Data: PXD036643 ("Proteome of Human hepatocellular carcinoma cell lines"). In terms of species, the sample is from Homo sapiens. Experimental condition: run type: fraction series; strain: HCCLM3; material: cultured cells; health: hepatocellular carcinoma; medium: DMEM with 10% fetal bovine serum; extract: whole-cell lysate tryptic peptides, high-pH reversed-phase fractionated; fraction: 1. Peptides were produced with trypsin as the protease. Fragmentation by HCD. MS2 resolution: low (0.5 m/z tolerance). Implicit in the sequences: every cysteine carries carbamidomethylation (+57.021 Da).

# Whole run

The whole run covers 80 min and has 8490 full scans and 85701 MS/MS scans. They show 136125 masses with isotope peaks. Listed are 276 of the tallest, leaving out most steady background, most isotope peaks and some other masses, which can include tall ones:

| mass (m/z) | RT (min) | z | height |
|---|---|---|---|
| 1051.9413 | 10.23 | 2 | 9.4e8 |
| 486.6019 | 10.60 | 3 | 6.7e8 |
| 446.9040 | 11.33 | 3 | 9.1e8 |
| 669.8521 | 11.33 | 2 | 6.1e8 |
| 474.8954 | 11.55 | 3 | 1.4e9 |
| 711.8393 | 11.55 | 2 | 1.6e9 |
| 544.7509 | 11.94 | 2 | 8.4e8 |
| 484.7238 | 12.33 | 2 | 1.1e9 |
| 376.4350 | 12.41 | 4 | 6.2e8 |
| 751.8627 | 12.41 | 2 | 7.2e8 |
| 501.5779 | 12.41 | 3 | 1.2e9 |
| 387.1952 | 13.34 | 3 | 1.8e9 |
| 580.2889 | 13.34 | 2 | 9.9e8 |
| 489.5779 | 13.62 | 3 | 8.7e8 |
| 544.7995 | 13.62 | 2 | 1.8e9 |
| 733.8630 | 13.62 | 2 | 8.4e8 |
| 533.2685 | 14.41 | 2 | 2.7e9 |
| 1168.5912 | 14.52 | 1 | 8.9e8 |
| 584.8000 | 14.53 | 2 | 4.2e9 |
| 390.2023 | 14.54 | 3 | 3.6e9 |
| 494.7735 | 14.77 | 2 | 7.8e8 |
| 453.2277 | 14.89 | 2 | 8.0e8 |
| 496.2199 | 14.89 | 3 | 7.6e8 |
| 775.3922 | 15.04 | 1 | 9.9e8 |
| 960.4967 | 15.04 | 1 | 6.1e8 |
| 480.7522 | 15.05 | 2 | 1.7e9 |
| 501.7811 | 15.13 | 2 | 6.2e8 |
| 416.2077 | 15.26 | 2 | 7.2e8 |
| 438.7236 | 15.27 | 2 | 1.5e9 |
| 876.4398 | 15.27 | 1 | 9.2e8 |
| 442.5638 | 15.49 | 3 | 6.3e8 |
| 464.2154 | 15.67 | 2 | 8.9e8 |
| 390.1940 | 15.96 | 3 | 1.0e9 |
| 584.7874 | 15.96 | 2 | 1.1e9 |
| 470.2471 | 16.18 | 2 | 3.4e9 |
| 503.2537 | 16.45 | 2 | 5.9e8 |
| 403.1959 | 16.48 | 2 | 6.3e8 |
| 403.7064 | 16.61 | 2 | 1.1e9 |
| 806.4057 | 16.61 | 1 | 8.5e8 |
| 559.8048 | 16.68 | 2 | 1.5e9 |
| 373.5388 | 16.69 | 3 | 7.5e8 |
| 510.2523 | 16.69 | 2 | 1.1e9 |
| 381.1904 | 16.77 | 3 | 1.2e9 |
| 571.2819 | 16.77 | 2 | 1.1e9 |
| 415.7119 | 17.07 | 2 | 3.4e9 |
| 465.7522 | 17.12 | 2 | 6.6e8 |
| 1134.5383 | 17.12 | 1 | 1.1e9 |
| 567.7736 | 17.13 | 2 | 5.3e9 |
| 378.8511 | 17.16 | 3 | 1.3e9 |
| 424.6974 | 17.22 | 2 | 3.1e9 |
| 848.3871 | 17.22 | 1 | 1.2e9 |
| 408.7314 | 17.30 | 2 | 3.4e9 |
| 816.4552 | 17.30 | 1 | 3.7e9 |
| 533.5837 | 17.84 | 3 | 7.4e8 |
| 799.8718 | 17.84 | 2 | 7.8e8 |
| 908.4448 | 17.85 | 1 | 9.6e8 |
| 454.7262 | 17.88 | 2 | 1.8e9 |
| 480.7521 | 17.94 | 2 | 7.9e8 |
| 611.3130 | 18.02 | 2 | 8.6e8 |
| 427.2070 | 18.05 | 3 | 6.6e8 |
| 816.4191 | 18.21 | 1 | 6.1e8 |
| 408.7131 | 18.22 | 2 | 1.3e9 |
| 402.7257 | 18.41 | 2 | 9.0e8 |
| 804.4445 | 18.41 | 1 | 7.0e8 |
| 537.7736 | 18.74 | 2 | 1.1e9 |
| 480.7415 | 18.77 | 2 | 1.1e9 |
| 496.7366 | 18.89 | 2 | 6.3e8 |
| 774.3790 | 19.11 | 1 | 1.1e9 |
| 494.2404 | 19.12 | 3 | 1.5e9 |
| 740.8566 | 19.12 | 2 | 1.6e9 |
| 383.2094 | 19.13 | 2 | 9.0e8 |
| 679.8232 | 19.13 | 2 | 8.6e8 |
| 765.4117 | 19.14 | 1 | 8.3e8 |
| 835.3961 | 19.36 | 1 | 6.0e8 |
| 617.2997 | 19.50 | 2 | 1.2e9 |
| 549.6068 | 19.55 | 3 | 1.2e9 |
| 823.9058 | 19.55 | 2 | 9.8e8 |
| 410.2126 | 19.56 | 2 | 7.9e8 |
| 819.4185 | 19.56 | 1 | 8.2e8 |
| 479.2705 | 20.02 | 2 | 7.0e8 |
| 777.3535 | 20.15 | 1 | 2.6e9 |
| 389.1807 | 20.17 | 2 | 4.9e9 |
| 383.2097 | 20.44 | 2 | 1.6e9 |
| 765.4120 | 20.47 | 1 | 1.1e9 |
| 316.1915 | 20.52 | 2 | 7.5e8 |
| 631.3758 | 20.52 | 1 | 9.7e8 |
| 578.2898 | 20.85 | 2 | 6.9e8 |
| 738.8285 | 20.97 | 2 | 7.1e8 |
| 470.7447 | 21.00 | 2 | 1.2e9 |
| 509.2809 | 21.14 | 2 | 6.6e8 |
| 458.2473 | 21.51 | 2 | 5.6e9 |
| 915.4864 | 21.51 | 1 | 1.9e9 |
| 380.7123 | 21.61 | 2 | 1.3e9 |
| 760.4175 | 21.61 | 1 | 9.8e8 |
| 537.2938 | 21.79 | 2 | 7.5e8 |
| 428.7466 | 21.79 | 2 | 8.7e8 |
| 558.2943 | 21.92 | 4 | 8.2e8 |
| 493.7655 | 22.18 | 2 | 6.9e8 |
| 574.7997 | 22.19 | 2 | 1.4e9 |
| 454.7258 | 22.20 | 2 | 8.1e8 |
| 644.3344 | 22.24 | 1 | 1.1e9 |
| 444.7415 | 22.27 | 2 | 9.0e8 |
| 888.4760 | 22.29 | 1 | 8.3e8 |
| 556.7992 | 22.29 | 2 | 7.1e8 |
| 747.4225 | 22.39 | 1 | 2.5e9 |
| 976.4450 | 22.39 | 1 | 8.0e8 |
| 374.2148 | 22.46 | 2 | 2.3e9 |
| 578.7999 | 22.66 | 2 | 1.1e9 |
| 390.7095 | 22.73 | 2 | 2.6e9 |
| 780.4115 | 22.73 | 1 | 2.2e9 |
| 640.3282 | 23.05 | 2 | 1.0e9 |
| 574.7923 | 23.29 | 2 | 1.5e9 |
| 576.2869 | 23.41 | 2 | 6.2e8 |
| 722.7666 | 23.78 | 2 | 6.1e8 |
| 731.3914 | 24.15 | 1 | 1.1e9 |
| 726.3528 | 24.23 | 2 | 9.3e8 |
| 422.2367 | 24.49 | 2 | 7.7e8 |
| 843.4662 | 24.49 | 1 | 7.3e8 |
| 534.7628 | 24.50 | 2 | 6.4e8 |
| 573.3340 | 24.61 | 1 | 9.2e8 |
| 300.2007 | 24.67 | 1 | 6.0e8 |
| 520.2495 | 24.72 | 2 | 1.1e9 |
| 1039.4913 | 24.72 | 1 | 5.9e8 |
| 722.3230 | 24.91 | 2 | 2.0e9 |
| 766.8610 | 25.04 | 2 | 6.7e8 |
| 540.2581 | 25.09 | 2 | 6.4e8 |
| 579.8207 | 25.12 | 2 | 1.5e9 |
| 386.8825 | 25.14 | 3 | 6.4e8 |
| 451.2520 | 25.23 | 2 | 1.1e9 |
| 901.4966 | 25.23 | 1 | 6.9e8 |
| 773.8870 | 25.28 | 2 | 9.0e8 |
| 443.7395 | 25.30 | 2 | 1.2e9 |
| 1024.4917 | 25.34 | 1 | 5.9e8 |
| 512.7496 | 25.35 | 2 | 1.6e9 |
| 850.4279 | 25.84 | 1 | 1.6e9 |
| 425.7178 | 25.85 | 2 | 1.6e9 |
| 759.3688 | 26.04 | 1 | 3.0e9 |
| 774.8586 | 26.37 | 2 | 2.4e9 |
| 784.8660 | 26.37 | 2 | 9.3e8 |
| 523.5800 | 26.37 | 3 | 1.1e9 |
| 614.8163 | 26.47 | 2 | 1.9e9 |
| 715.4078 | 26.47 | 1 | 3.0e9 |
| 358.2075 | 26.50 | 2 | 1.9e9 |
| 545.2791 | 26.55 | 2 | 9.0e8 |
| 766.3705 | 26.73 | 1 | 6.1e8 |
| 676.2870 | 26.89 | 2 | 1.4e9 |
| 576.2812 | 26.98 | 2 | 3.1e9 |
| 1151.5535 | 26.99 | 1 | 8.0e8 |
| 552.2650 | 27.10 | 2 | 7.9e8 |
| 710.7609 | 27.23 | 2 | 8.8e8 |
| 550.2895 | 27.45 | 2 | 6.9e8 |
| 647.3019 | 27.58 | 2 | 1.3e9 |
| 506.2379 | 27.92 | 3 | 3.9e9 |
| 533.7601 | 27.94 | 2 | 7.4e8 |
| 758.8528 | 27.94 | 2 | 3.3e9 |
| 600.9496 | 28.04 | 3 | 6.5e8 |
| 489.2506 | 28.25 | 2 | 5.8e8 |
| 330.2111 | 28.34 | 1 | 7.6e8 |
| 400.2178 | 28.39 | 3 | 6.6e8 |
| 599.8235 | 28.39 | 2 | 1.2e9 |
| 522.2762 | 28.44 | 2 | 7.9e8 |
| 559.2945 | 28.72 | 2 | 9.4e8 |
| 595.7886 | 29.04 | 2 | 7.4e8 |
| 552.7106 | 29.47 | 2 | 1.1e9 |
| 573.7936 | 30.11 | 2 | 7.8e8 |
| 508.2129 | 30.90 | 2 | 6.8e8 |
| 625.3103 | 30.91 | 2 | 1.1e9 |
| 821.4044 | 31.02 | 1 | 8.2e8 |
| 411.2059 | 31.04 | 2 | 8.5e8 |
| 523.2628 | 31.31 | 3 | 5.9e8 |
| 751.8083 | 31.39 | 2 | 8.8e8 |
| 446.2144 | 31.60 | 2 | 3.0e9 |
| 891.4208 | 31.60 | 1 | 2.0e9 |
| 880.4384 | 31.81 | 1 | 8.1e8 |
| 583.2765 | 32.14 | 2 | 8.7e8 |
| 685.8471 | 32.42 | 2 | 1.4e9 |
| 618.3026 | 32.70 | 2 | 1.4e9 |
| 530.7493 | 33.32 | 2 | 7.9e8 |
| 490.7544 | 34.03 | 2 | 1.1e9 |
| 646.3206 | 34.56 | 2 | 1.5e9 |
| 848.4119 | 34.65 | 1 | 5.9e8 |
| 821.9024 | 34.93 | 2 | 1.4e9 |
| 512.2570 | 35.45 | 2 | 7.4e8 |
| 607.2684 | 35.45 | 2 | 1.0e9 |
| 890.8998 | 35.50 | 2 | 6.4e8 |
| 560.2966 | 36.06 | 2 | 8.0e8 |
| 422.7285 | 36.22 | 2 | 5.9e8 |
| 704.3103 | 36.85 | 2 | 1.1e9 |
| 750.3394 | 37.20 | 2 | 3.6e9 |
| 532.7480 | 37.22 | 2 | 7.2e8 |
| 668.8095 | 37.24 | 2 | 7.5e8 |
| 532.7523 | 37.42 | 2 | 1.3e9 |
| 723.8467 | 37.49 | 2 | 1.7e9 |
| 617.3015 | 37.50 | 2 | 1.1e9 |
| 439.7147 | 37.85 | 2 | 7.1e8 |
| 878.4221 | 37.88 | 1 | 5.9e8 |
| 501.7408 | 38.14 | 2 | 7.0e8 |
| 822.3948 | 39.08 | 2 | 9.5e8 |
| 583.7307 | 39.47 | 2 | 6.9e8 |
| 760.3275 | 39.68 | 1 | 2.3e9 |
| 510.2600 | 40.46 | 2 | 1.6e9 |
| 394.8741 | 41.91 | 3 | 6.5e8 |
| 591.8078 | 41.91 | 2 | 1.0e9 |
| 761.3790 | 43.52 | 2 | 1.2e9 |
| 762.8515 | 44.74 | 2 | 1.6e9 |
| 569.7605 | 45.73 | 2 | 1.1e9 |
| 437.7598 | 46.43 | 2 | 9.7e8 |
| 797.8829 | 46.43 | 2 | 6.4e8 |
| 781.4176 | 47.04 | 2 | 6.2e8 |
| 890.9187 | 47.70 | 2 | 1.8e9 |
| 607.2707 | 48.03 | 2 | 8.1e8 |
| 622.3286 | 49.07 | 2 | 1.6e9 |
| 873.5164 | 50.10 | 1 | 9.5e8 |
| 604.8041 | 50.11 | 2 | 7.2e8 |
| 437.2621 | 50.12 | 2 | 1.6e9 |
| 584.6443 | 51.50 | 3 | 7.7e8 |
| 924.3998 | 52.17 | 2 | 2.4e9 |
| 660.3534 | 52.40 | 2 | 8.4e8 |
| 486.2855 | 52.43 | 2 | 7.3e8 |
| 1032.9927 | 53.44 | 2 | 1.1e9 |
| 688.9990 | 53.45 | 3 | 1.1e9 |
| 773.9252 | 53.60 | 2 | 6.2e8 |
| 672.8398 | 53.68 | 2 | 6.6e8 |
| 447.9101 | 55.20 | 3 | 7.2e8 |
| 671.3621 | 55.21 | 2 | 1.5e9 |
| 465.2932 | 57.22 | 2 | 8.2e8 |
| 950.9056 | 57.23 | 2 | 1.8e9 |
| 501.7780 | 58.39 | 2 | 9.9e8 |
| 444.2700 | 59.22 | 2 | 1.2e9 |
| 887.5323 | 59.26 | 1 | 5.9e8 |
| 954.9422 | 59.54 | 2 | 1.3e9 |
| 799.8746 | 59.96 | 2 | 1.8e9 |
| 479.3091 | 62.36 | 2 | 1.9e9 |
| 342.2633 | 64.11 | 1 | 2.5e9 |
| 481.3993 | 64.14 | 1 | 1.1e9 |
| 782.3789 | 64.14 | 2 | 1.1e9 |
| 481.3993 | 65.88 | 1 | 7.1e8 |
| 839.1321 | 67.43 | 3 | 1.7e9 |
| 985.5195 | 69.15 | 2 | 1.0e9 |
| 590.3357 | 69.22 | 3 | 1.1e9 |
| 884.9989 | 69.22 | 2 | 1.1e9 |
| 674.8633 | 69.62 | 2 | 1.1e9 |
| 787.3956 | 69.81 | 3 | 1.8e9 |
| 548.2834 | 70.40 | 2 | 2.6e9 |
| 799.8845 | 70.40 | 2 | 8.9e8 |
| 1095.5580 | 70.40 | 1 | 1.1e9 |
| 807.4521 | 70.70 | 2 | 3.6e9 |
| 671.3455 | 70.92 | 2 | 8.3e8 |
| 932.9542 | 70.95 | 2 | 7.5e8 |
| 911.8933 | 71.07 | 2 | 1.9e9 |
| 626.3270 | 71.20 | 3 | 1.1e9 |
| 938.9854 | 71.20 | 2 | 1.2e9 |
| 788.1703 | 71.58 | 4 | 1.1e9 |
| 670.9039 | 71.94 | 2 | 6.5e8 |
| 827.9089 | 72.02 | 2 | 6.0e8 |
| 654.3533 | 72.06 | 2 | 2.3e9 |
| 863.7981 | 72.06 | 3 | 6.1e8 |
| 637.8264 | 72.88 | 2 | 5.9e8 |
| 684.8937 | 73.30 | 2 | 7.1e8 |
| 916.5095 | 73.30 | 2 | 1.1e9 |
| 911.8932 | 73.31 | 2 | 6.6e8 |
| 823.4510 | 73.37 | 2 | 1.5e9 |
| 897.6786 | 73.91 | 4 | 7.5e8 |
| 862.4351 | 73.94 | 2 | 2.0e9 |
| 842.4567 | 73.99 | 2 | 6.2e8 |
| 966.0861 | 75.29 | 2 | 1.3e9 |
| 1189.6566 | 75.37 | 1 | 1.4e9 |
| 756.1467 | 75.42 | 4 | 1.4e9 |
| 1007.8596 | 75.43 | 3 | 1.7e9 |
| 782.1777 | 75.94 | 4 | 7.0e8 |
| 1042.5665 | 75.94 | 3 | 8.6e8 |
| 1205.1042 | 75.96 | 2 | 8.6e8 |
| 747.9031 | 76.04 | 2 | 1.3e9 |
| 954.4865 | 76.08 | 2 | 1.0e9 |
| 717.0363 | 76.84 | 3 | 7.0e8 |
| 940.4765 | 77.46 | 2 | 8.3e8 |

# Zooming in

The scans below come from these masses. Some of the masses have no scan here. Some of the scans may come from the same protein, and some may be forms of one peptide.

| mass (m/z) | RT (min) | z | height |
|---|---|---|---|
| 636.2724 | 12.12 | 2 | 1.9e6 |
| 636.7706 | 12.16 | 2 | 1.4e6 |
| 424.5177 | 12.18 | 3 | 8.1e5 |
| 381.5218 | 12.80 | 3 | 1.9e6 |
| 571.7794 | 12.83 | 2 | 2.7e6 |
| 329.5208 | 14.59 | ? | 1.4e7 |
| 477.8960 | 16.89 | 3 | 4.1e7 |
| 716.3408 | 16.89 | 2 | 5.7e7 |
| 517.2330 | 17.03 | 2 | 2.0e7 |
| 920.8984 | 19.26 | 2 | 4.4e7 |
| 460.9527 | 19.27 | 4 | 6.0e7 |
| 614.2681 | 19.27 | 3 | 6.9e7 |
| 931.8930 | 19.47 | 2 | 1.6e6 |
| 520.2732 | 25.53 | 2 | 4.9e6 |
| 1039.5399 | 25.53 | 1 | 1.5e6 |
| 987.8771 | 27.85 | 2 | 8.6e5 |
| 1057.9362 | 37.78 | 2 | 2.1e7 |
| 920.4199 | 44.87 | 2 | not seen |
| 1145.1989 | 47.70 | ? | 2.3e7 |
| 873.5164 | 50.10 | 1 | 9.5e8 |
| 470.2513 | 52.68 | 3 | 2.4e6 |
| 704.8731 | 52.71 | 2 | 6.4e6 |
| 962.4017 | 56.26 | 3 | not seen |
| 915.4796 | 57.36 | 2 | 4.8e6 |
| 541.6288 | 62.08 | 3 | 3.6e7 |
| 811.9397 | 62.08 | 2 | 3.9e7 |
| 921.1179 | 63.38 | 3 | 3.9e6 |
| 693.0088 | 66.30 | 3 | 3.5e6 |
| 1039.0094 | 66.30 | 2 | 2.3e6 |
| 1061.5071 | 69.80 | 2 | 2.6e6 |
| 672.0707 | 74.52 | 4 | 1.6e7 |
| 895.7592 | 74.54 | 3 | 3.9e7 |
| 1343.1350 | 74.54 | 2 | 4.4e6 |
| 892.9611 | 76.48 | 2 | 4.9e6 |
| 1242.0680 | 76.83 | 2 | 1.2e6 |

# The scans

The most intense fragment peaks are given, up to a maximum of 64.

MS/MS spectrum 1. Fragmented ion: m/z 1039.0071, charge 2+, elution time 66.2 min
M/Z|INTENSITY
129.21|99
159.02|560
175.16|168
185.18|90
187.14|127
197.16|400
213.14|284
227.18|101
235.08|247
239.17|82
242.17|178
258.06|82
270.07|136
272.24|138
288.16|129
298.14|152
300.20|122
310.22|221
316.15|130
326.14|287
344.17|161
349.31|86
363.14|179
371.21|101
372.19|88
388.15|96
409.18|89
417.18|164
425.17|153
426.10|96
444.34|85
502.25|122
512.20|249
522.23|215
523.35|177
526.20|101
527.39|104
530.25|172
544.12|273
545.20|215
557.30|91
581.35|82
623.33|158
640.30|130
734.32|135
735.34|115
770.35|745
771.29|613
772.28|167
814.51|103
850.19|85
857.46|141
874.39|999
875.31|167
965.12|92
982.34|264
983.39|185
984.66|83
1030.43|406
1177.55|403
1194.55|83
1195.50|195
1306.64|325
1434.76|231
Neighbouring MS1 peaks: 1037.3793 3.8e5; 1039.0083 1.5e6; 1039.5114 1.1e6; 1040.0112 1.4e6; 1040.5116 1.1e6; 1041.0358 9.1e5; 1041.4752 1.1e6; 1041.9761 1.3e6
Possible identities:
  LTEWLQEFGVPHQYSSR | almost certain
Protein: Protein O-GlcNAcase (OGA, O60502)
Peaks accounted for:
874.39,y7
159.02,immonium W
1177.55,y10
197.16,b2-H2O
1306.64,y11
326.14,b3-H2O
512.20,y4 or b4-H2O
1434.76,y12
530.25,b4
175.16,y1
875.31,y7+i
344.17,b3
623.33,y5-NH3
857.46,y7-NH3
316.15,a3
640.30,y5
187.14,a2
502.25,a4
349.31,y3

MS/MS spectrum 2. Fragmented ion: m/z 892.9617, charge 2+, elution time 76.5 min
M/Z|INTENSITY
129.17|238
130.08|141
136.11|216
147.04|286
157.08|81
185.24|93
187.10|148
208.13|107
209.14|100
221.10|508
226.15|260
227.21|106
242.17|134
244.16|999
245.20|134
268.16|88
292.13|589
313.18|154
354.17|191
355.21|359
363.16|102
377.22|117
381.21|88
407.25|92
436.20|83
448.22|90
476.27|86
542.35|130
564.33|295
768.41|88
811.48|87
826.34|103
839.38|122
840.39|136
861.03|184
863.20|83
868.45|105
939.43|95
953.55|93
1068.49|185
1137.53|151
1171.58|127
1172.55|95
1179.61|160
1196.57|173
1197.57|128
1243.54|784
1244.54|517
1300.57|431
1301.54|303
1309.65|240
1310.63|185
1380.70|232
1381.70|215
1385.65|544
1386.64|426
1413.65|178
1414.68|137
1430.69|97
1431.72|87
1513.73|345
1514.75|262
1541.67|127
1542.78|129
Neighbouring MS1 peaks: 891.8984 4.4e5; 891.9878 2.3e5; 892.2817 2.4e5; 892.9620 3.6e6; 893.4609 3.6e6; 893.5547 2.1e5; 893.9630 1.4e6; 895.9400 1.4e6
Possible identities:
  YGALALQEIFDGIQPK plus a sodium ion in place of a proton (+21.982 Da), site not determined | highly likely
Protein: Exportin-2 (CSE1L, P55060)
Peaks accounted for:
244.16,y2
1243.54,b11
292.13,b3
1385.65,a13
1244.54,b11+i
221.10,b2
1300.57,b12
355.21,y3-NH3
1513.73,a14
1301.54,b12+i
147.04,y1
226.15,y2-H2O
1309.65,y11
1380.70,y12
1381.70,y12+i
354.17,y3-H2O
1068.49,y9
1310.63,y11+i
1413.65,b13
1196.57,y10
1414.68,b13+i
542.35,y5
1542.78,b14+i
1197.57,y10+i
1541.67,b14
377.22,a4
826.34,y7
939.43,y8
448.22,a5
811.48,y15^2
476.27,b5

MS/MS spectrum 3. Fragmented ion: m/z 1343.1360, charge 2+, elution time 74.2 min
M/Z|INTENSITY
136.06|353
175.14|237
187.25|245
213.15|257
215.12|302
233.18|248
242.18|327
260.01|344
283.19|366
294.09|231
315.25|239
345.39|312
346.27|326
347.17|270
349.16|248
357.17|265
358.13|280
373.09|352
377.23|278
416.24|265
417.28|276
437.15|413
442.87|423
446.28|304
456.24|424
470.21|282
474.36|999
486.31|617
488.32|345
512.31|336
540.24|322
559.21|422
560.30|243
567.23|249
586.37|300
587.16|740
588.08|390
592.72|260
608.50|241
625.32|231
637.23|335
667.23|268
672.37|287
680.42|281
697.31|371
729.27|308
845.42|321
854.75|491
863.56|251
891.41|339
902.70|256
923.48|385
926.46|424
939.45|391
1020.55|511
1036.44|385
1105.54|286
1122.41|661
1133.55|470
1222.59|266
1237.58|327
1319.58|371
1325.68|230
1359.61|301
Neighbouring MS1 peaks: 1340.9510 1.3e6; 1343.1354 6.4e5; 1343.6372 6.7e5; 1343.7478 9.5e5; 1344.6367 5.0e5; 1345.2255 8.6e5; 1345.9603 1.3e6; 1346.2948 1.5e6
Possible identities:
  DVMAGLMYPPPLYDAHELWHAMK | almost certain
Protein: Annexin A10 (ANXA10, Q9UJ72)
Peaks accounted for:
474.36,b5
587.16,b6
1122.41,y9
486.31,y4
854.75,y14^2
456.24,b5-H2O
136.06,immonium Y
1237.58,y10
346.27,b3
215.12,b2
672.37,y5
1105.54,y9-NH3
417.28,b4
349.16,y3
187.25,a2

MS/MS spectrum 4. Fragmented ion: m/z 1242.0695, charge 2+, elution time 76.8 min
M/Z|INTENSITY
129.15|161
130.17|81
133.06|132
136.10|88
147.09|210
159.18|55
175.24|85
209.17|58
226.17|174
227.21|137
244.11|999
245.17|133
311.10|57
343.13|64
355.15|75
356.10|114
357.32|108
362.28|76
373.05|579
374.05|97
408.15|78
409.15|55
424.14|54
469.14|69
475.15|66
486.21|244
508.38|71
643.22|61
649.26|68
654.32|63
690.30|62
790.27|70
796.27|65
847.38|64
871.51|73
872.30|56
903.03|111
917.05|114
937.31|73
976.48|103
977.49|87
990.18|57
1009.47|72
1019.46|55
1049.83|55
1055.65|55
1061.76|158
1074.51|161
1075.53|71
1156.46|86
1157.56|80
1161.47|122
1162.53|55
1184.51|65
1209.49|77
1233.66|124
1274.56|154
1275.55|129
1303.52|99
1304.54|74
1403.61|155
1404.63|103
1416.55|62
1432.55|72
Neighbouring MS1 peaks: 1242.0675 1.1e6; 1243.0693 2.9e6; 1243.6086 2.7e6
Possible identities: no peptide assigned

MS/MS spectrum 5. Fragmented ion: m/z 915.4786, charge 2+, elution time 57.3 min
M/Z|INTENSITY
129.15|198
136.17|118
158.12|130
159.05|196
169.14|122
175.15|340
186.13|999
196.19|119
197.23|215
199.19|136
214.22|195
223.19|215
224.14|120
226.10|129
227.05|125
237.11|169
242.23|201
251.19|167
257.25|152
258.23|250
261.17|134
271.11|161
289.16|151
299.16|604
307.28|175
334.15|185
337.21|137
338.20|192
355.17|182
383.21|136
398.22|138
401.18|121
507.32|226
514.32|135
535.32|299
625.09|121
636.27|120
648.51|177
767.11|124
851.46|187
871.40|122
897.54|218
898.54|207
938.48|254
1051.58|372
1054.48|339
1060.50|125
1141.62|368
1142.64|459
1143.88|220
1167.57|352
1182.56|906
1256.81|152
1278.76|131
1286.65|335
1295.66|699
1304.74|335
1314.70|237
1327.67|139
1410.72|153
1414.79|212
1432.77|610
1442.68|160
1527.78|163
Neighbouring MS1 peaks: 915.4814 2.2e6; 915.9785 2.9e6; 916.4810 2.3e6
Possible identities:
  ANIVHLMLSSPEQIQK and a sodium ion in place of a proton (+21.982 Da), position not fixed by the fragments | highly likely
Protein: Exportin-2 (CSE1L, P55060)
Peaks accounted for:
186.13,b2
1182.56,y10
1295.66,y11
1432.77,y12
299.16,b3
1051.58,y9
535.32,b5
938.48,y8
258.23,y2-NH3
1314.70,b12
507.32,a5
1414.79,y12-H2O or a13
129.15,y1-H2O
851.46,y7
648.51,b6 or y11^2
1527.78,a14
271.11,a3
1442.68,b13
257.25,y2-H2O
398.22,b4
158.12,a2
169.14,b2-NH3

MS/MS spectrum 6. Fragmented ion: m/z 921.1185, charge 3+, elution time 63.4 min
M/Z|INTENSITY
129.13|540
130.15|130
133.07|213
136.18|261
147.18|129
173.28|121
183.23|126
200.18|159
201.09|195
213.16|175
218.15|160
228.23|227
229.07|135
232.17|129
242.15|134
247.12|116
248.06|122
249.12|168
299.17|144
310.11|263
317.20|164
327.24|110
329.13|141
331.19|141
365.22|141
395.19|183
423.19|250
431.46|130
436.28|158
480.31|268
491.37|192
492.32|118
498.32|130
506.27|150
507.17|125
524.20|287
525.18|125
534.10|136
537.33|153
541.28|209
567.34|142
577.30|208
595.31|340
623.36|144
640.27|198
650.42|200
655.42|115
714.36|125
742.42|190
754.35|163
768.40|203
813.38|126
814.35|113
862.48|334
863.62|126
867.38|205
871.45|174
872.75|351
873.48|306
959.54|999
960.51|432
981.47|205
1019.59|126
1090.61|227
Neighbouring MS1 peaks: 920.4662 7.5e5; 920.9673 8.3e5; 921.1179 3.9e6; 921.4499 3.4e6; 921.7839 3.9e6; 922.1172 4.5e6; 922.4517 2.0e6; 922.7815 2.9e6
Possible identities:
  VKPNSNQVNLASCCVMPPDLTAFAK | almost certain
Protein: Glutamate--cysteine ligase regulatory subunit (GCLM, P48507)
Peaks accounted for:
959.54,y9
129.13,y1-H2O
960.51,y9+i
595.31,y11^2
862.48,y8
480.31,y9^2
1090.61,y10
228.23,b2
867.38,b8
981.47,b9
768.40,b7
650.42,y6
640.27,b6
201.09,y2-NH3
491.37,b9^2
218.15,y2
200.18,a2 or y2-H2O
436.28,y4
537.33,y5
623.36,b6-NH3
365.22,y3
498.32,a5
147.18,y1
863.62,y8+i
183.23,y3^2

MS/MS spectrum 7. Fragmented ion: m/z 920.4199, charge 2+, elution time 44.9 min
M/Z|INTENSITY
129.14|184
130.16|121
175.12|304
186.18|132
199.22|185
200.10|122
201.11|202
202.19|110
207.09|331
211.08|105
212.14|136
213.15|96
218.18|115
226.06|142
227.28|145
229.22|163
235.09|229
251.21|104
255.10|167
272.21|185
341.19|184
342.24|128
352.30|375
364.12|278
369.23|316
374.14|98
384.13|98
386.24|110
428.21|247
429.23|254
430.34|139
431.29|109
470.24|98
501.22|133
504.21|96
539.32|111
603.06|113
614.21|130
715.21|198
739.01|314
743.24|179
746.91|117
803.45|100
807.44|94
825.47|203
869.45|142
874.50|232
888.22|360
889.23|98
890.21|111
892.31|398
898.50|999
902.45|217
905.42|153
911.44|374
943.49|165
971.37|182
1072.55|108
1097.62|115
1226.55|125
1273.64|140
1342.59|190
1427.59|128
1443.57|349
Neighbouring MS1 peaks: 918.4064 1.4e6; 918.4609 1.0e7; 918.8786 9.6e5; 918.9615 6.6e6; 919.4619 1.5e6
Possible identities:
  SFEVEEVETPNSTPPR + a sodium ion in place of a proton (+21.982 Da) (site open) | highly likely
Protein: Septin-9 (SEPTIN9, Q9UHD8)
Peaks accounted for:
911.44,prec-H2O^2
1443.57,a13
207.09,a2
369.23,y3
739.01,y13^2
175.12,y1
364.12,b3
235.09,b2
715.21,a6
1342.59,a12
272.21,y2
971.37,b8
743.24,b6
255.10,y2-NH3
869.45,y8
614.21,b5
1226.55,y11
1097.62,y10
539.32,y5-H2O
1072.55,b9
803.45,y14^2
470.24,y4

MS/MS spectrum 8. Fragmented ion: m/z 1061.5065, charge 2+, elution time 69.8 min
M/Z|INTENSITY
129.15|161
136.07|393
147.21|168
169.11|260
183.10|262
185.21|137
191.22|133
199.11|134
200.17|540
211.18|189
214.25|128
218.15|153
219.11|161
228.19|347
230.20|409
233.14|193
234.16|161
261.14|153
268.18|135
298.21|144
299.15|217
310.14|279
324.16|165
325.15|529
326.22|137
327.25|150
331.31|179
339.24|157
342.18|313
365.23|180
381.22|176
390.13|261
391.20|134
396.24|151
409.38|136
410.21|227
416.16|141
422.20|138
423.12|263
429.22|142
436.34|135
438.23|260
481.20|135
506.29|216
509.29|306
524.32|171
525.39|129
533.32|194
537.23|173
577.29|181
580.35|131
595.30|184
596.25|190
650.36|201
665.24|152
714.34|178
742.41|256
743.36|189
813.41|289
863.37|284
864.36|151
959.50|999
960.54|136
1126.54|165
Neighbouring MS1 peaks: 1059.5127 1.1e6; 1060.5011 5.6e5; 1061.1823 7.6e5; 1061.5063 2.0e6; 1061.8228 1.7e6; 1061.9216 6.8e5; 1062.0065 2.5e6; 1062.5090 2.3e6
Relative to scan 6, the neutral mass is about 639.34 Da lighter. Shared peaks include that scan's y1, y2, y3, y4, y5, y6 and y9. Shifted by that mass: that scan's b8 to 228.19 (b2 here), b9 to 342.18 (b3 here).
Possible identities:
  QVNLASCCVMPPDLTAFAK | almost certain
Protein: Glutamate--cysteine ligase regulatory subunit (GCLM, P48507)
Peaks accounted for:
959.50,y9
200.17,a2
325.15,b3-NH3
228.19,b2
342.18,b3
509.29,b5-NH3
438.23,b4-NH3
650.36,y6
596.25,b6-NH3
211.18,b2-NH3
595.30,b6-H2O or y11^2
365.23,y3
537.23,y5
147.21,y1
324.16,b3-H2O
129.15,y1-H2O
218.15,y2
960.54,y9+i
436.34,y4

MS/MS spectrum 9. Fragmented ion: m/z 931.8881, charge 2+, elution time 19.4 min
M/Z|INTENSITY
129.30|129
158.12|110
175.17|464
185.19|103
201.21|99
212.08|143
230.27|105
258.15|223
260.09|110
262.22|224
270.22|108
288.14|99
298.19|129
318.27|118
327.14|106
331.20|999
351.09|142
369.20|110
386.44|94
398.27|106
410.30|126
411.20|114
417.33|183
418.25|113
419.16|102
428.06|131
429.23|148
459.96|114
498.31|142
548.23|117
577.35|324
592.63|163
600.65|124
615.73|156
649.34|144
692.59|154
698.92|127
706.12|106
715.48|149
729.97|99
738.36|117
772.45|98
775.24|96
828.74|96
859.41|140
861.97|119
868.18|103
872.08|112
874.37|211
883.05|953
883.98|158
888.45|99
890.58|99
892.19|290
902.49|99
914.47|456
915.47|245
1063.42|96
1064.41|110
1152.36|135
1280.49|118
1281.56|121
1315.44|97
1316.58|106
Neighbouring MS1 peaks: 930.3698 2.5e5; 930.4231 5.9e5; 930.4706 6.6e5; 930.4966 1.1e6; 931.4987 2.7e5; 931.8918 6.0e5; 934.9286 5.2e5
Possible identities:
  CPSTHSEELHDCIQK + a sodium ion in place of a proton (+21.982 Da) (site open) | about even
Protein: Glutamate--cysteine ligase regulatory subunit (GCLM, P48507), if the peptide is right
Peaks accounted for:
258.15,b2
428.06,b4-H2O
1280.49,y10
548.23,y4
1064.41,y8
327.14,b3-H2O
230.27,a2
1315.44,b11
1063.42,b9

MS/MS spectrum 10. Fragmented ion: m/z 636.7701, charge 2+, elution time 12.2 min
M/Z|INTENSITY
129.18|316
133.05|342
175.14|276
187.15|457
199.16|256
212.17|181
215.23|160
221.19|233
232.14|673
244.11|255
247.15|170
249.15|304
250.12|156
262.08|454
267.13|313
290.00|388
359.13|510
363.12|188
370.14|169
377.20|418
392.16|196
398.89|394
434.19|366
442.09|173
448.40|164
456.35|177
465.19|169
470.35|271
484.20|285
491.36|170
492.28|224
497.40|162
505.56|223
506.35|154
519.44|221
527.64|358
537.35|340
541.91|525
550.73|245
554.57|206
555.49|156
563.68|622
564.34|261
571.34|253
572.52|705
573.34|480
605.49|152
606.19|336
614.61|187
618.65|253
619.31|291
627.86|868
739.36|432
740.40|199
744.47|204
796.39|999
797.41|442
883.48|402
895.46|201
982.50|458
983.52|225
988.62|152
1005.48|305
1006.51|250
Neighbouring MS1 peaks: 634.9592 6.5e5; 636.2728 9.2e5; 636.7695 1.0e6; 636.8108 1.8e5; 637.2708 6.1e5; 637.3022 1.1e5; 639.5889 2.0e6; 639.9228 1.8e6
Possible identities:
  CESVGPAHSDGR selected as M+1 | highly likely
Protein: Pleckstrin homology domain-containing family M member 1 (PLEKHM1, Q9Y4G2)
Peaks accounted for:
796.39,y8
232.14,y2
359.13,b3-H2O
982.50,y10
262.08,a2
797.41,y8+i
739.36,y7
377.20,b3
398.89,y8^2
290.00,b2
434.19,y4
133.05,a1
175.14,y1
571.34,y5
983.52,y10+i
895.46,y9
740.40,y7+i
370.14,y7^2
448.40,y9^2

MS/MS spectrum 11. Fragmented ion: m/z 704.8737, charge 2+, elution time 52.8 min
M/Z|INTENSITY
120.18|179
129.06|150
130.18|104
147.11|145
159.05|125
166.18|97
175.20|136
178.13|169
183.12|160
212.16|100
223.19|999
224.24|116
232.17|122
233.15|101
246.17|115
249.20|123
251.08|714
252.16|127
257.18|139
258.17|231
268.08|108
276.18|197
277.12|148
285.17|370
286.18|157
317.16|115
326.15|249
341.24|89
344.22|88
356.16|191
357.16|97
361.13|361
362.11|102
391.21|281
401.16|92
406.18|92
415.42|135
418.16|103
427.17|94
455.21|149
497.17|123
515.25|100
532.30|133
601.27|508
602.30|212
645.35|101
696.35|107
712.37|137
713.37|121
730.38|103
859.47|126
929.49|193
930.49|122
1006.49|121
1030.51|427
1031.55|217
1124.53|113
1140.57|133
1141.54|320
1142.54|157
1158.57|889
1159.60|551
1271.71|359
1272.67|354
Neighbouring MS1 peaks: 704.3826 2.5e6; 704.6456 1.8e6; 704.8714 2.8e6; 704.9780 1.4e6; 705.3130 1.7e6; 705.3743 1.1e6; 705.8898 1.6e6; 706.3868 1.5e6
Possible identities:
  HLQTGNLLNWGR | almost certain
Protein: Glutamate--cysteine ligase regulatory subunit (GCLM, P48507)
Peaks accounted for:
223.19,a2
1158.57,y10
251.08,b2
1159.60,y10+i
1030.51,y9
361.13,b3-H2O
1271.71,y11
1272.67,y11+i
1141.54,y10-NH3
326.15,b6^2
1031.55,y9+i
929.49,y8
1142.54,y10-NH3+i
175.20,y1
1140.57,y10-H2O
532.30,y4
859.47,b8-H2O
159.05,immonium W
930.49,y8+i
232.17,y2
418.16,y3
645.35,y5
515.25,y4-NH3
401.16,y3-NH3

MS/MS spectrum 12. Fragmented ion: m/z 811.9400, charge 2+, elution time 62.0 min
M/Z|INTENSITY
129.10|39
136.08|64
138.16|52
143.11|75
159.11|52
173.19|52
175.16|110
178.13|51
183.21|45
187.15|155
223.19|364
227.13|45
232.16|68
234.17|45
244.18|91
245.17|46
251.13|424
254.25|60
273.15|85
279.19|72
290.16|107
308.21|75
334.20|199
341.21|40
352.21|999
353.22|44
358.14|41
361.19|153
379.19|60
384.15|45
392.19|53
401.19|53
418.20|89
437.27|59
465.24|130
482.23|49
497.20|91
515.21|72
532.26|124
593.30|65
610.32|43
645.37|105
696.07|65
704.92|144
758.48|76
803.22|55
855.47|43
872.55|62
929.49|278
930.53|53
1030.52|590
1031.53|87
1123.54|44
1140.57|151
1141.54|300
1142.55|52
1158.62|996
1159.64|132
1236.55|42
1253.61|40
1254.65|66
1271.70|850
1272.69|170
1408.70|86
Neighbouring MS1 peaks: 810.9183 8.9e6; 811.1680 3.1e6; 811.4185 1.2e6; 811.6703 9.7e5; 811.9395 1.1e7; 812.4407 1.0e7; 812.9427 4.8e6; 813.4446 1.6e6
Relative to scan 11, this peptide measures about 214.13 Da heavier. The peaks in common include scan 11's y2, y3, y4, y5, y8, y9, y10 and y11. Moved by the same mass: that scan's b2 to 465.24 (b4 here).
Possible identities:
  TLHLQTGNLLNWGR | almost certain
Protein: Glutamate--cysteine ligase regulatory subunit (GCLM, P48507)
Peaks accounted for:
352.21,b3
1158.62,y10
1271.70,y11
1030.52,y9
1141.54,y10-NH3
929.49,y8
334.20,b3-H2O
1272.69,y11+i
187.15,a2
1140.57,y10-H2O
704.92,y12^2
1159.64,y10+i
465.24,b4
532.26,y4
175.16,y1
645.37,y5
418.20,y3
1031.53,y9+i
1408.70,y12
758.48,y6
515.21,y4-NH3
232.16,y2
1254.65,y11-NH3
593.30,b5
872.55,y7
437.27,a4
930.53,y8+i
401.19,y3-NH3
159.11,immonium W
1142.55,y10-NH3+i
353.22,b3+i
855.47,y7-NH3
1253.61,y11-H2O

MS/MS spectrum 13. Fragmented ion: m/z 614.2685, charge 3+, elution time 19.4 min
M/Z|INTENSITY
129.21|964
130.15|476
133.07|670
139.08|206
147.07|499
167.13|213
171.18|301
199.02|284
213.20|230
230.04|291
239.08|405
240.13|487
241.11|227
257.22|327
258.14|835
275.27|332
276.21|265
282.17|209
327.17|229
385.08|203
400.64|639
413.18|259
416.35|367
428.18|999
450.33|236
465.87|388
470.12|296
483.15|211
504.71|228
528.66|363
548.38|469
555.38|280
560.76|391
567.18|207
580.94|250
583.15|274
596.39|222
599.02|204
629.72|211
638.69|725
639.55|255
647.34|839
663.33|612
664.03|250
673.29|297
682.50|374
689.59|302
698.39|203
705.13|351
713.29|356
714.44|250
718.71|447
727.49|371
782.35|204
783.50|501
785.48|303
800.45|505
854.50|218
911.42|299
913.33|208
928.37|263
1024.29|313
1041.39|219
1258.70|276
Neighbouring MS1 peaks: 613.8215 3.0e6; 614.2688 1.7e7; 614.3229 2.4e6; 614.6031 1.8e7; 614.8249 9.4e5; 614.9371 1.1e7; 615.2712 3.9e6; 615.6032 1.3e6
Possible identities:
  CPSTHSEELHDCIQK | almost certain
Protein: Glutamate--cysteine ligase regulatory subunit (GCLM, P48507)
Peaks accounted for:
428.18,b4-H2O
647.34,b11^2
258.14,b2
133.07,a1
400.64,b7^2 or y6^2
663.33,y5
800.45,y6
147.07,y1
240.13,b2-H2O
548.38,y4
727.49,b12^2
528.66,y13^3
275.27,y2
257.22,y2-H2O
1258.70,y10
583.15,b5
928.37,b8
580.94,b10-H2O^2
327.17,b3-H2O
1041.39,b9
629.72,y10^2
782.35,y6-H2O
698.39,y11^2

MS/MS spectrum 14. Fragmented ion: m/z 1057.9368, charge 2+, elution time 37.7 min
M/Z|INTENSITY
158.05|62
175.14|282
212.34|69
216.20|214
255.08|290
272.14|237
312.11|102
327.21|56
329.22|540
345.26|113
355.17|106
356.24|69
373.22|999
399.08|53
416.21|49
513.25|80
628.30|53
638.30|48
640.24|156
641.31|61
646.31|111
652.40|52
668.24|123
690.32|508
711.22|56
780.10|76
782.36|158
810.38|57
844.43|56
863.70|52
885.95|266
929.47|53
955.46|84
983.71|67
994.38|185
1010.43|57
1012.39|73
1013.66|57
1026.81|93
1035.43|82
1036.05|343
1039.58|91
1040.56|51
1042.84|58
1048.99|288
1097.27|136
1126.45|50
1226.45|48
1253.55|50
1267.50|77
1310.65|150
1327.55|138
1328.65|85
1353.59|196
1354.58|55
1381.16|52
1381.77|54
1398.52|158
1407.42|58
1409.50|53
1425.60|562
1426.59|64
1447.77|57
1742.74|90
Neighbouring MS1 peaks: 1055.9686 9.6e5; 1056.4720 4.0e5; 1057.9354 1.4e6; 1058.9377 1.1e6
Possible identities:
  SQEATEAAPSCVGDMADTPR + a sodium ion in place of a proton (+21.982 Da) (site open) | highly likely
Protein: Septin-9 (SEPTIN9, Q9UHD8)
Peaks accounted for:
373.22,y3
1425.60,b14
690.32,y6
255.08,y2-NH3
1048.99,prec-H2O^2
175.14,y1
885.95,y17^2
272.14,y2
216.20,b2
994.38,b10
782.36,a8
640.24,a6
1310.65,b13
668.24,b6
345.26,b3
355.17,y3-H2O
1742.74,b17
1426.59,b14+i
158.05,y1-NH3
1407.42,b14-H2O
1447.77,y14
810.38,b8
711.22,a7
327.21,b3-H2O
844.43,y8-H2O
399.08,b4-NH3
1126.45,a11
1253.55,b12
416.21,b4

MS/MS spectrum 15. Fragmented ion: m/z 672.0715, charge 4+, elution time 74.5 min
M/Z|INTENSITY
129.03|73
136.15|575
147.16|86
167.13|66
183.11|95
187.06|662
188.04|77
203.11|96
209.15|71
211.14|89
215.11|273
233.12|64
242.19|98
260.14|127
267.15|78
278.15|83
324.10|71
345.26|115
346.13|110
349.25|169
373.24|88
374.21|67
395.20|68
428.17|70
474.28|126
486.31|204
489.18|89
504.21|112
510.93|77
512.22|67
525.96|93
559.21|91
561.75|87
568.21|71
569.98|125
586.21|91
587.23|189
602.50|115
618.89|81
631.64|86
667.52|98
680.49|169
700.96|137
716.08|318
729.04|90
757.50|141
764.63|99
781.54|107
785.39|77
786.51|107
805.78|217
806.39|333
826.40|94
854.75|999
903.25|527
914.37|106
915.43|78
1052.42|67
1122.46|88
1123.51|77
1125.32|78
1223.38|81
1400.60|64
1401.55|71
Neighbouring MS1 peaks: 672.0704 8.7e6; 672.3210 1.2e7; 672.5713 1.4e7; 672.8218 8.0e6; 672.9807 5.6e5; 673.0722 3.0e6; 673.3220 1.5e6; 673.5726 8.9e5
The same neutral mass as scan 3, at another charge and at about the same time. Shared peaks include scan 3's b2, b5, b6, y3, y4, y9 and y14^2.
Possible identities:
  DVMAGLMYPPPLYDAHELWHAMK | almost certain
Protein: Annexin A10 (ANXA10, Q9UJ72)
Peaks accounted for:
854.75,y14^2
187.06,a2
136.15,immonium Y
903.25,y15^2
716.08,b13-H2O^2
215.11,b2
805.78,y13^2
486.31,y4
587.23,b6
349.25,y3
757.50,y12^2
700.96,y11^2
260.14,y2-H2O
474.28,b5
569.98,y14^3
602.50,y15^3
914.37,y7
559.21,a6
1122.46,y9
561.75,y9^2
147.16,y1
278.15,y2
915.43,y7+i
1123.51,y9+i
785.39,y6
129.03,y1-H2O
209.15,b4^2
1400.60,y11

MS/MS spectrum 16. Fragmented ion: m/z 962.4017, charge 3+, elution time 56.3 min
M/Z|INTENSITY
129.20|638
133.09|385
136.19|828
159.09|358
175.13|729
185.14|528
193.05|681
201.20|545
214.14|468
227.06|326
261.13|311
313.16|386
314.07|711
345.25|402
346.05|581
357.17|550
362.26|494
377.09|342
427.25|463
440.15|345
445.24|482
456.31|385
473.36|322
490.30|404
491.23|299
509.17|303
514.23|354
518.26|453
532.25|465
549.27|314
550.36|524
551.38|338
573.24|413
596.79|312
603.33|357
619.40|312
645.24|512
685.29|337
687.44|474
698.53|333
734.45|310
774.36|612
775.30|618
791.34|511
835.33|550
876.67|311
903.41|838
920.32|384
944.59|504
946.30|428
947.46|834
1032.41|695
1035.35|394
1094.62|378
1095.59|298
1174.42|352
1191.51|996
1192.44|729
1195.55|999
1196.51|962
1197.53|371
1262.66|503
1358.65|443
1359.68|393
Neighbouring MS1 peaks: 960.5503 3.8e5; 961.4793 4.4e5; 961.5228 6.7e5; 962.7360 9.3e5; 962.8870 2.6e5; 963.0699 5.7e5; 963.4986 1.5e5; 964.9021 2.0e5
Possible identities:
  SPEMSMQEDCISDIAPMQTDEQTNK | almost certain
Protein: Protein O-GlcNAcase (OGA, O60502)
Peaks accounted for:
1195.55,b10
1191.51,y10
1192.44,y10+i
314.07,b3
835.33,y7
185.14,b2
791.34,b7
1262.66,y11 or b22^2
362.26,y3
445.24,b4
532.25,b5
490.30,y4
1035.35,b9
920.32,b8
1094.62,y9
698.53,b12^2
619.40,y5
261.13,y2
734.45,y6
1095.59,y9+i

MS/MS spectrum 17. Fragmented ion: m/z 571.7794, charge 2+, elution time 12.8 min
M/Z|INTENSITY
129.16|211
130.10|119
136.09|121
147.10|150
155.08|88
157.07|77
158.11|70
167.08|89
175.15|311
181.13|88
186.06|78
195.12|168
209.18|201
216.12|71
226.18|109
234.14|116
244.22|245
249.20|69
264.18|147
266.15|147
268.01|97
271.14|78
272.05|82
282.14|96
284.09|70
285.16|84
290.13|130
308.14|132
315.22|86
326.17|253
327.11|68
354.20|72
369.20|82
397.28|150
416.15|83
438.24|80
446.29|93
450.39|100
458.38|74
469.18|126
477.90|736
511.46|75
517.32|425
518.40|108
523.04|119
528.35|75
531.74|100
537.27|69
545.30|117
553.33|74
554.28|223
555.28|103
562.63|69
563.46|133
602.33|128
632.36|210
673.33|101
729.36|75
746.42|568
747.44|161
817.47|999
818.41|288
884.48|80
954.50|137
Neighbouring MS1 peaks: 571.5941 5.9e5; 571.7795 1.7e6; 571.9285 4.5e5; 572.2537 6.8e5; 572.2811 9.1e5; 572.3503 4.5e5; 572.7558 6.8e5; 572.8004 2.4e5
Possible identities:
  STHANDASALR | almost certain
Protein: Exportin-2 (CSE1L, P55060)
Peaks accounted for:
817.47,y8
477.90,y9^2
746.42,y7
517.32,y5
175.15,y1
818.41,y8+i
326.17,b3
632.36,y6
747.44,y7+i
397.28,b4
954.50,y9
308.14,b3-H2O
518.40,y5+i
446.29,y4
369.20,a4
271.14,y2-NH3
157.07,y1-H2O
729.36,y7-NH3
528.35,y10^2

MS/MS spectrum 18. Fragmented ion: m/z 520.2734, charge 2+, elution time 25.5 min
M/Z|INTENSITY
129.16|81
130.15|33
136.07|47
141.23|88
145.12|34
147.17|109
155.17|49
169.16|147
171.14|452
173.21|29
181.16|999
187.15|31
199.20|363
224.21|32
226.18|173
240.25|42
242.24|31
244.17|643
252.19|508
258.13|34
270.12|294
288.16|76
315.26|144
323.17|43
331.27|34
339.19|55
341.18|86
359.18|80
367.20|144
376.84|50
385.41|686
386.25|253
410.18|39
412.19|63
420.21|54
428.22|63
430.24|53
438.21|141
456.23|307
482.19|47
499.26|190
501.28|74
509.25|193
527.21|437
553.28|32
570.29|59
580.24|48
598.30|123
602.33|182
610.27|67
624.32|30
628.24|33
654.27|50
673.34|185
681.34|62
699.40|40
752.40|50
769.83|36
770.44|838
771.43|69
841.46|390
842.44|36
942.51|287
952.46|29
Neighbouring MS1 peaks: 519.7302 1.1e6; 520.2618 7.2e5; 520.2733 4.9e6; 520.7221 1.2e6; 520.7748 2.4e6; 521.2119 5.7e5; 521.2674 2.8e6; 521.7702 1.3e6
Possible identities:
  PTAPATDAAPK | almost certain
Protein: Septin-9 (SEPTIN9, Q9UHD8)
Peaks accounted for:
181.16,b2-H2O
770.44,y8
244.17,y2
252.19,b3-H2O
171.14,a2
841.46,y9
199.20,b2
270.12,b3
942.51,y10
386.25,y4
673.34,y7
602.33,y6
226.18,y2-H2O
315.26,y3
367.20,b4
438.21,b5
147.17,y1
129.16,y1-H2O
501.28,y5
771.43,y8+i
339.19,a4
420.21,b5-H2O
752.40,y8-H2O
654.27,b7
842.44,y9+i

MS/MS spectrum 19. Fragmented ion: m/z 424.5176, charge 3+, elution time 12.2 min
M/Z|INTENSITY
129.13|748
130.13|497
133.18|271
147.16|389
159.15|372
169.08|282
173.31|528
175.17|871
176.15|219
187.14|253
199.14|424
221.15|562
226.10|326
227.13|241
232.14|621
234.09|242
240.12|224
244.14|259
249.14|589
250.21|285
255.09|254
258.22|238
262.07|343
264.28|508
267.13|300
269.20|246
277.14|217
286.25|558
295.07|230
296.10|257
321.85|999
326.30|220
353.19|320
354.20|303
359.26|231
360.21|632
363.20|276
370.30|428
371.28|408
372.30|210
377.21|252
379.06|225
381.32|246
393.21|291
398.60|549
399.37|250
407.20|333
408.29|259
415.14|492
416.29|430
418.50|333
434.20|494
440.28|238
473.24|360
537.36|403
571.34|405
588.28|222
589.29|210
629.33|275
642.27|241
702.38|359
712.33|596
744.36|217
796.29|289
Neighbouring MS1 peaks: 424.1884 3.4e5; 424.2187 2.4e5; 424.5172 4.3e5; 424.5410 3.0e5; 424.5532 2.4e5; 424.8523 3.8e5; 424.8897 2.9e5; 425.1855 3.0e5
Possible identities:
  CESVGPAHSDGR | almost certain
Protein: Pleckstrin homology domain-containing family M member 1 (PLEKHM1, Q9Y4G2)
Peaks accounted for:
321.85,y6^2
175.17,y1
232.14,y2
398.60,y8^2
434.20,y4
370.30,y7^2
571.34,y5
262.07,a2
418.50,prec-H2O^3
796.29,y8
133.18,a1
377.21,b3
642.27,y6

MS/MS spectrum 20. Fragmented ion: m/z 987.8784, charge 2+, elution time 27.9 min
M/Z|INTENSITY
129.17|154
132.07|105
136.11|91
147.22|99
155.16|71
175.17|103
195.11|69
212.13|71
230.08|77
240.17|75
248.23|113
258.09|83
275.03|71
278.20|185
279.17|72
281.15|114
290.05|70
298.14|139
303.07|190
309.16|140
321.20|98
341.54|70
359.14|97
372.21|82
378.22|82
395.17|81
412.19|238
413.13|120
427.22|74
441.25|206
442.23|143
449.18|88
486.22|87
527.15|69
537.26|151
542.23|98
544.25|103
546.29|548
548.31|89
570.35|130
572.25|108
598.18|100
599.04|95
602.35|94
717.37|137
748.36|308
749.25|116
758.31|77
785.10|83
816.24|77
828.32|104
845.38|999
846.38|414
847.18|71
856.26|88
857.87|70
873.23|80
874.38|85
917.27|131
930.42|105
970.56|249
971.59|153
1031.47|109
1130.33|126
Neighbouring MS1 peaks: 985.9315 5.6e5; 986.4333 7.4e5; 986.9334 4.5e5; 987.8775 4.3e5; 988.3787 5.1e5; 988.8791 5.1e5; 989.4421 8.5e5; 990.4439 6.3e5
Possible identities:
  NCHCEN[Deamidated]GWAPPNCETK | highly likely
Protein: Disintegrin and metalloproteinase domain-containing protein 9 (ADAM9, Q13443)
Peaks accounted for:
845.38,y7
846.38,y7+i
748.36,y6
412.19,b3
129.17,y1-H2O
537.26,y4
1130.33,b9
749.25,y6+i
248.23,y2
572.25,b4
544.25,a4
147.22,y1
856.26,b7-NH3
258.09,b2-NH3
395.17,b3-NH3
873.23,b7
816.24,b6
230.08,y2-H2O
275.03,b2

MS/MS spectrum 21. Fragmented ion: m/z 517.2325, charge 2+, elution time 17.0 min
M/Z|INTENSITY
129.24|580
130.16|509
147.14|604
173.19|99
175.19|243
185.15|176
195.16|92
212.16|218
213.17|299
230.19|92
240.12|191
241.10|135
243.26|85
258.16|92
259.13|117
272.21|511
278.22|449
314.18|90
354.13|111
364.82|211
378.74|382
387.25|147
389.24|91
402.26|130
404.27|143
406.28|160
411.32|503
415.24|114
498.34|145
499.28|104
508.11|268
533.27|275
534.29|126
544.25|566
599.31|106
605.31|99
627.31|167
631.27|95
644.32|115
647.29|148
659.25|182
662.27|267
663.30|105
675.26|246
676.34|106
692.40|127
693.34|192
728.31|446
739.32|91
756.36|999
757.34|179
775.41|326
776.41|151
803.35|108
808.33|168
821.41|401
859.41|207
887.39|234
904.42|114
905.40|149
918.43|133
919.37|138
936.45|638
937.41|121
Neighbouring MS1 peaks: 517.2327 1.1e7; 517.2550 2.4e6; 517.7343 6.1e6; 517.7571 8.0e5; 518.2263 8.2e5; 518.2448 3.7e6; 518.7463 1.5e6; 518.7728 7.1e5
Possible identities:
  PDEREEMK | almost certain
Protein: Glutamate--cysteine ligase regulatory subunit (GCLM, P48507)
Peaks accounted for:
756.36,b6
936.45,y7
147.14,y1
411.32,y6^2
278.22,y2
821.41,y6
378.74,b6^2
213.17,b2
887.39,b7
859.41,a7
757.34,b6+i
185.15,a2
627.31,b5
498.34,b4
919.37,y7-NH3
918.43,y7-H2O
692.40,y5
937.41,y7+i
599.31,a5
195.16,b2-H2O
389.24,y3-H2O
739.32,b6-NH3
314.18,a3

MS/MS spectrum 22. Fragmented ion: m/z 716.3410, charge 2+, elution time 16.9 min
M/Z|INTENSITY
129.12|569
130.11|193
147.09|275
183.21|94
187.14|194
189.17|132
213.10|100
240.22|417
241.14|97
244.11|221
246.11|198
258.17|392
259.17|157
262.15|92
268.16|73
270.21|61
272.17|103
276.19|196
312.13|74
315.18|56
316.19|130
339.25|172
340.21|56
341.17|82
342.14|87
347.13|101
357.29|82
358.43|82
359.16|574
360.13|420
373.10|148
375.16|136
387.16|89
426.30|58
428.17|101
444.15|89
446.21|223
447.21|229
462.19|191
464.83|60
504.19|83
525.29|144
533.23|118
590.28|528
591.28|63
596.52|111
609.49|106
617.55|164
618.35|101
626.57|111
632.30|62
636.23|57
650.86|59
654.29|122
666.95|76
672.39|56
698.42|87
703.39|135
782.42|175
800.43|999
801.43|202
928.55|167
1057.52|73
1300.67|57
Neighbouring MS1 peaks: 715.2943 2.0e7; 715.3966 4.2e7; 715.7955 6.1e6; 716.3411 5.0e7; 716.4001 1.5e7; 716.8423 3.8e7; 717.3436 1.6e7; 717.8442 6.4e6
Possible identities:
  MGGEEKPIGAGEEK | almost certain
Protein: Threonine--tRNA ligase 1, cytoplasmic (TARS1, P26639)
Peaks accounted for:
800.43,y8
129.12,y1-H2O
590.28,y6
258.17,y2-H2O
147.09,y1
801.43,y8+i
246.11,b3
276.19,y2
462.19,y4
782.42,y8-H2O
928.55,y9
375.16,b4
703.39,y7
189.17,b2
533.23,y5
347.13,a4
444.15,y4-H2O
387.16,y3-H2O
504.19,b5
1057.52,y10
591.28,y6+i
632.30,b6
464.83,y9^2
650.86,y13^2
1300.67,y13

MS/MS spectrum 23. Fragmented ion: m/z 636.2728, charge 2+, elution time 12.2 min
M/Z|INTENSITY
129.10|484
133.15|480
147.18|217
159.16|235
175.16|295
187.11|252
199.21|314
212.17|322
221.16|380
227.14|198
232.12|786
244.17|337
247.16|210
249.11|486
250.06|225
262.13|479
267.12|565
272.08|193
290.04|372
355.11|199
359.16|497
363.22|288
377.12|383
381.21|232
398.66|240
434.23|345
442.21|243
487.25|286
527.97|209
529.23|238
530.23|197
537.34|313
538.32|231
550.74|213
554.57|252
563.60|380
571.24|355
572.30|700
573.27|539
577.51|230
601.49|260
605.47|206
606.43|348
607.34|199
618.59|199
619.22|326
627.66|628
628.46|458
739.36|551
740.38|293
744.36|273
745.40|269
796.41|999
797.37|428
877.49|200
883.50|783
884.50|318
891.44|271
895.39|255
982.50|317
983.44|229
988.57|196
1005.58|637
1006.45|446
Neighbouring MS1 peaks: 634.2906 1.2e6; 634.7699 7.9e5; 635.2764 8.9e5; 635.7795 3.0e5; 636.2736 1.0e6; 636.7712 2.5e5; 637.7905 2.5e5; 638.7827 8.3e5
Same neutral mass as scan 19, at another charge and at about the same time. The peaks in common include scan 19's b3, y1, y2, y4, y5, y8 and y8^2.
Possible identities:
  CESVGPAHSDGR | almost certain
Protein: Pleckstrin homology domain-containing family M member 1 (PLEKHM1, Q9Y4G2)
Peaks accounted for:
796.41,y8
232.12,y2
627.66,prec-H2O^2
739.36,y7
359.16,b3-H2O
133.15,a1
262.13,a2
797.37,y8+i
377.12,b3
290.04,b2
571.24,y5
434.23,y4
982.50,y10
175.16,y1
740.38,y7+i
895.39,y9
398.66,y8^2
983.44,y10+i
877.49,y9-H2O
272.08,b2-H2O

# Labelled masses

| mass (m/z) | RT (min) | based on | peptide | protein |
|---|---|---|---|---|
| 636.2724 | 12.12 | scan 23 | CESVGPAHSDGR | PLEKHM1 |
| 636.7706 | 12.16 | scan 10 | CESVGPAHSDGR selected as M+1 | PLEKHM1 |
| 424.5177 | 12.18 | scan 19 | CESVGPAHSDGR | PLEKHM1 |
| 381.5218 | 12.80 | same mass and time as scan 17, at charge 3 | STHANDASALR | CSE1L |
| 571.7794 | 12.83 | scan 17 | STHANDASALR | CSE1L |
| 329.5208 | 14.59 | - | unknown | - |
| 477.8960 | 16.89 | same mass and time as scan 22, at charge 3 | MGGEEKPIGAGEEK | TARS1 |
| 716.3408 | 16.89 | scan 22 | MGGEEKPIGAGEEK | TARS1 |
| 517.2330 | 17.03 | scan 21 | PDEREEMK | GCLM |
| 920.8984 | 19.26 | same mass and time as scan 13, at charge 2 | CPSTHSEELHDCIQK | GCLM |
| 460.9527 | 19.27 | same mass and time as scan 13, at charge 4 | CPSTHSEELHDCIQK | GCLM |
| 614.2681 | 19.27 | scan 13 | CPSTHSEELHDCIQK | GCLM |
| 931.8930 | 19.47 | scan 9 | CPSTHSEELHDCIQK with a sodium ion in place of a proton (+21.982 Da); the site is not settled (only a guess) | GCLM, if the peptide is right |
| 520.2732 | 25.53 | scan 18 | PTAPATDAAPK | SEPTIN9 |
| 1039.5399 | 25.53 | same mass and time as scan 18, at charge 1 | PTAPATDAAPK | SEPTIN9 |
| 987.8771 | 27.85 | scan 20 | NCHCEN[Deamidated]GWAPPNCETK | ADAM9 |
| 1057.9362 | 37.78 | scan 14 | SQEATEAAPSCVGDMADTPR with a sodium ion in place of a proton (+21.982 Da); the site is not settled | SEPTIN9 |
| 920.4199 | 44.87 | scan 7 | SFEVEEVETPNSTPPR with a sodium ion in place of a proton (+21.982 Da); the site is not settled | SEPTIN9 |
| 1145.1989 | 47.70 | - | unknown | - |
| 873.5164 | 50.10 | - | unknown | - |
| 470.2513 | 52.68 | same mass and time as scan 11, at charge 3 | HLQTGNLLNWGR | GCLM |
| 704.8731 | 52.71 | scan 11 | HLQTGNLLNWGR | GCLM |
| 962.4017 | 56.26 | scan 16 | SPEMSMQEDCISDIAPMQTDEQTNK | OGA |
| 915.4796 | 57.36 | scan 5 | ANIVHLMLSSPEQIQK, carrying a sodium ion in place of a proton (+21.982 Da) at an undetermined site | CSE1L |
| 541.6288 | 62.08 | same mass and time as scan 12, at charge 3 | TLHLQTGNLLNWGR | GCLM |
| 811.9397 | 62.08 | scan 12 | TLHLQTGNLLNWGR | GCLM |
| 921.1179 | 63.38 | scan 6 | VKPNSNQVNLASCCVMPPDLTAFAK | GCLM |
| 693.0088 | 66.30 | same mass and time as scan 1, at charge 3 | LTEWLQEFGVPHQYSSR | OGA |
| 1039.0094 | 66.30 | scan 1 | LTEWLQEFGVPHQYSSR | OGA |
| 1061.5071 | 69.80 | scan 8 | QVNLASCCVMPPDLTAFAK | GCLM |
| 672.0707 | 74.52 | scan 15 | DVMAGLMYPPPLYDAHELWHAMK | ANXA10 |
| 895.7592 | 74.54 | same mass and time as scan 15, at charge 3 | DVMAGLMYPPPLYDAHELWHAMK | ANXA10 |
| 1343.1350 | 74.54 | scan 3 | DVMAGLMYPPPLYDAHELWHAMK | ANXA10 |
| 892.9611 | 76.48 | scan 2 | YGALALQEIFDGIQPK + a sodium ion in place of a proton (+21.982 Da) (site open) | CSE1L |
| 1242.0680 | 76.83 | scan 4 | unknown | - |

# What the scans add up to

- Scans 1 and 16: 2 peptides of Protein O-GlcNAcase (OGA, O60502). These scans cover residues 384-400 and 511-535 of its 916 residues.
- Scans 2, 5 and 17: 3 peptides of Exportin-2 (CSE1L, P55060). These scans cover residues 94-109, 196-206 and 801-816 of its 971 residues.
- Scans 6, 8, 11, 12, 13 and 21: 6 peptides of Glutamate--cysteine ligase regulatory subunit (GCLM, P48507). These scans cover residues 17-30, 35-49, 83-90 and 181-205 of its 274 residues. Scan 9 may belong here too.
- Scans 7, 14 and 18: 3 peptides of Septin-9 (SEPTIN9, Q9UHD8). These scans cover residues 30-45, 176-186 and 238-257 of its 586 residues.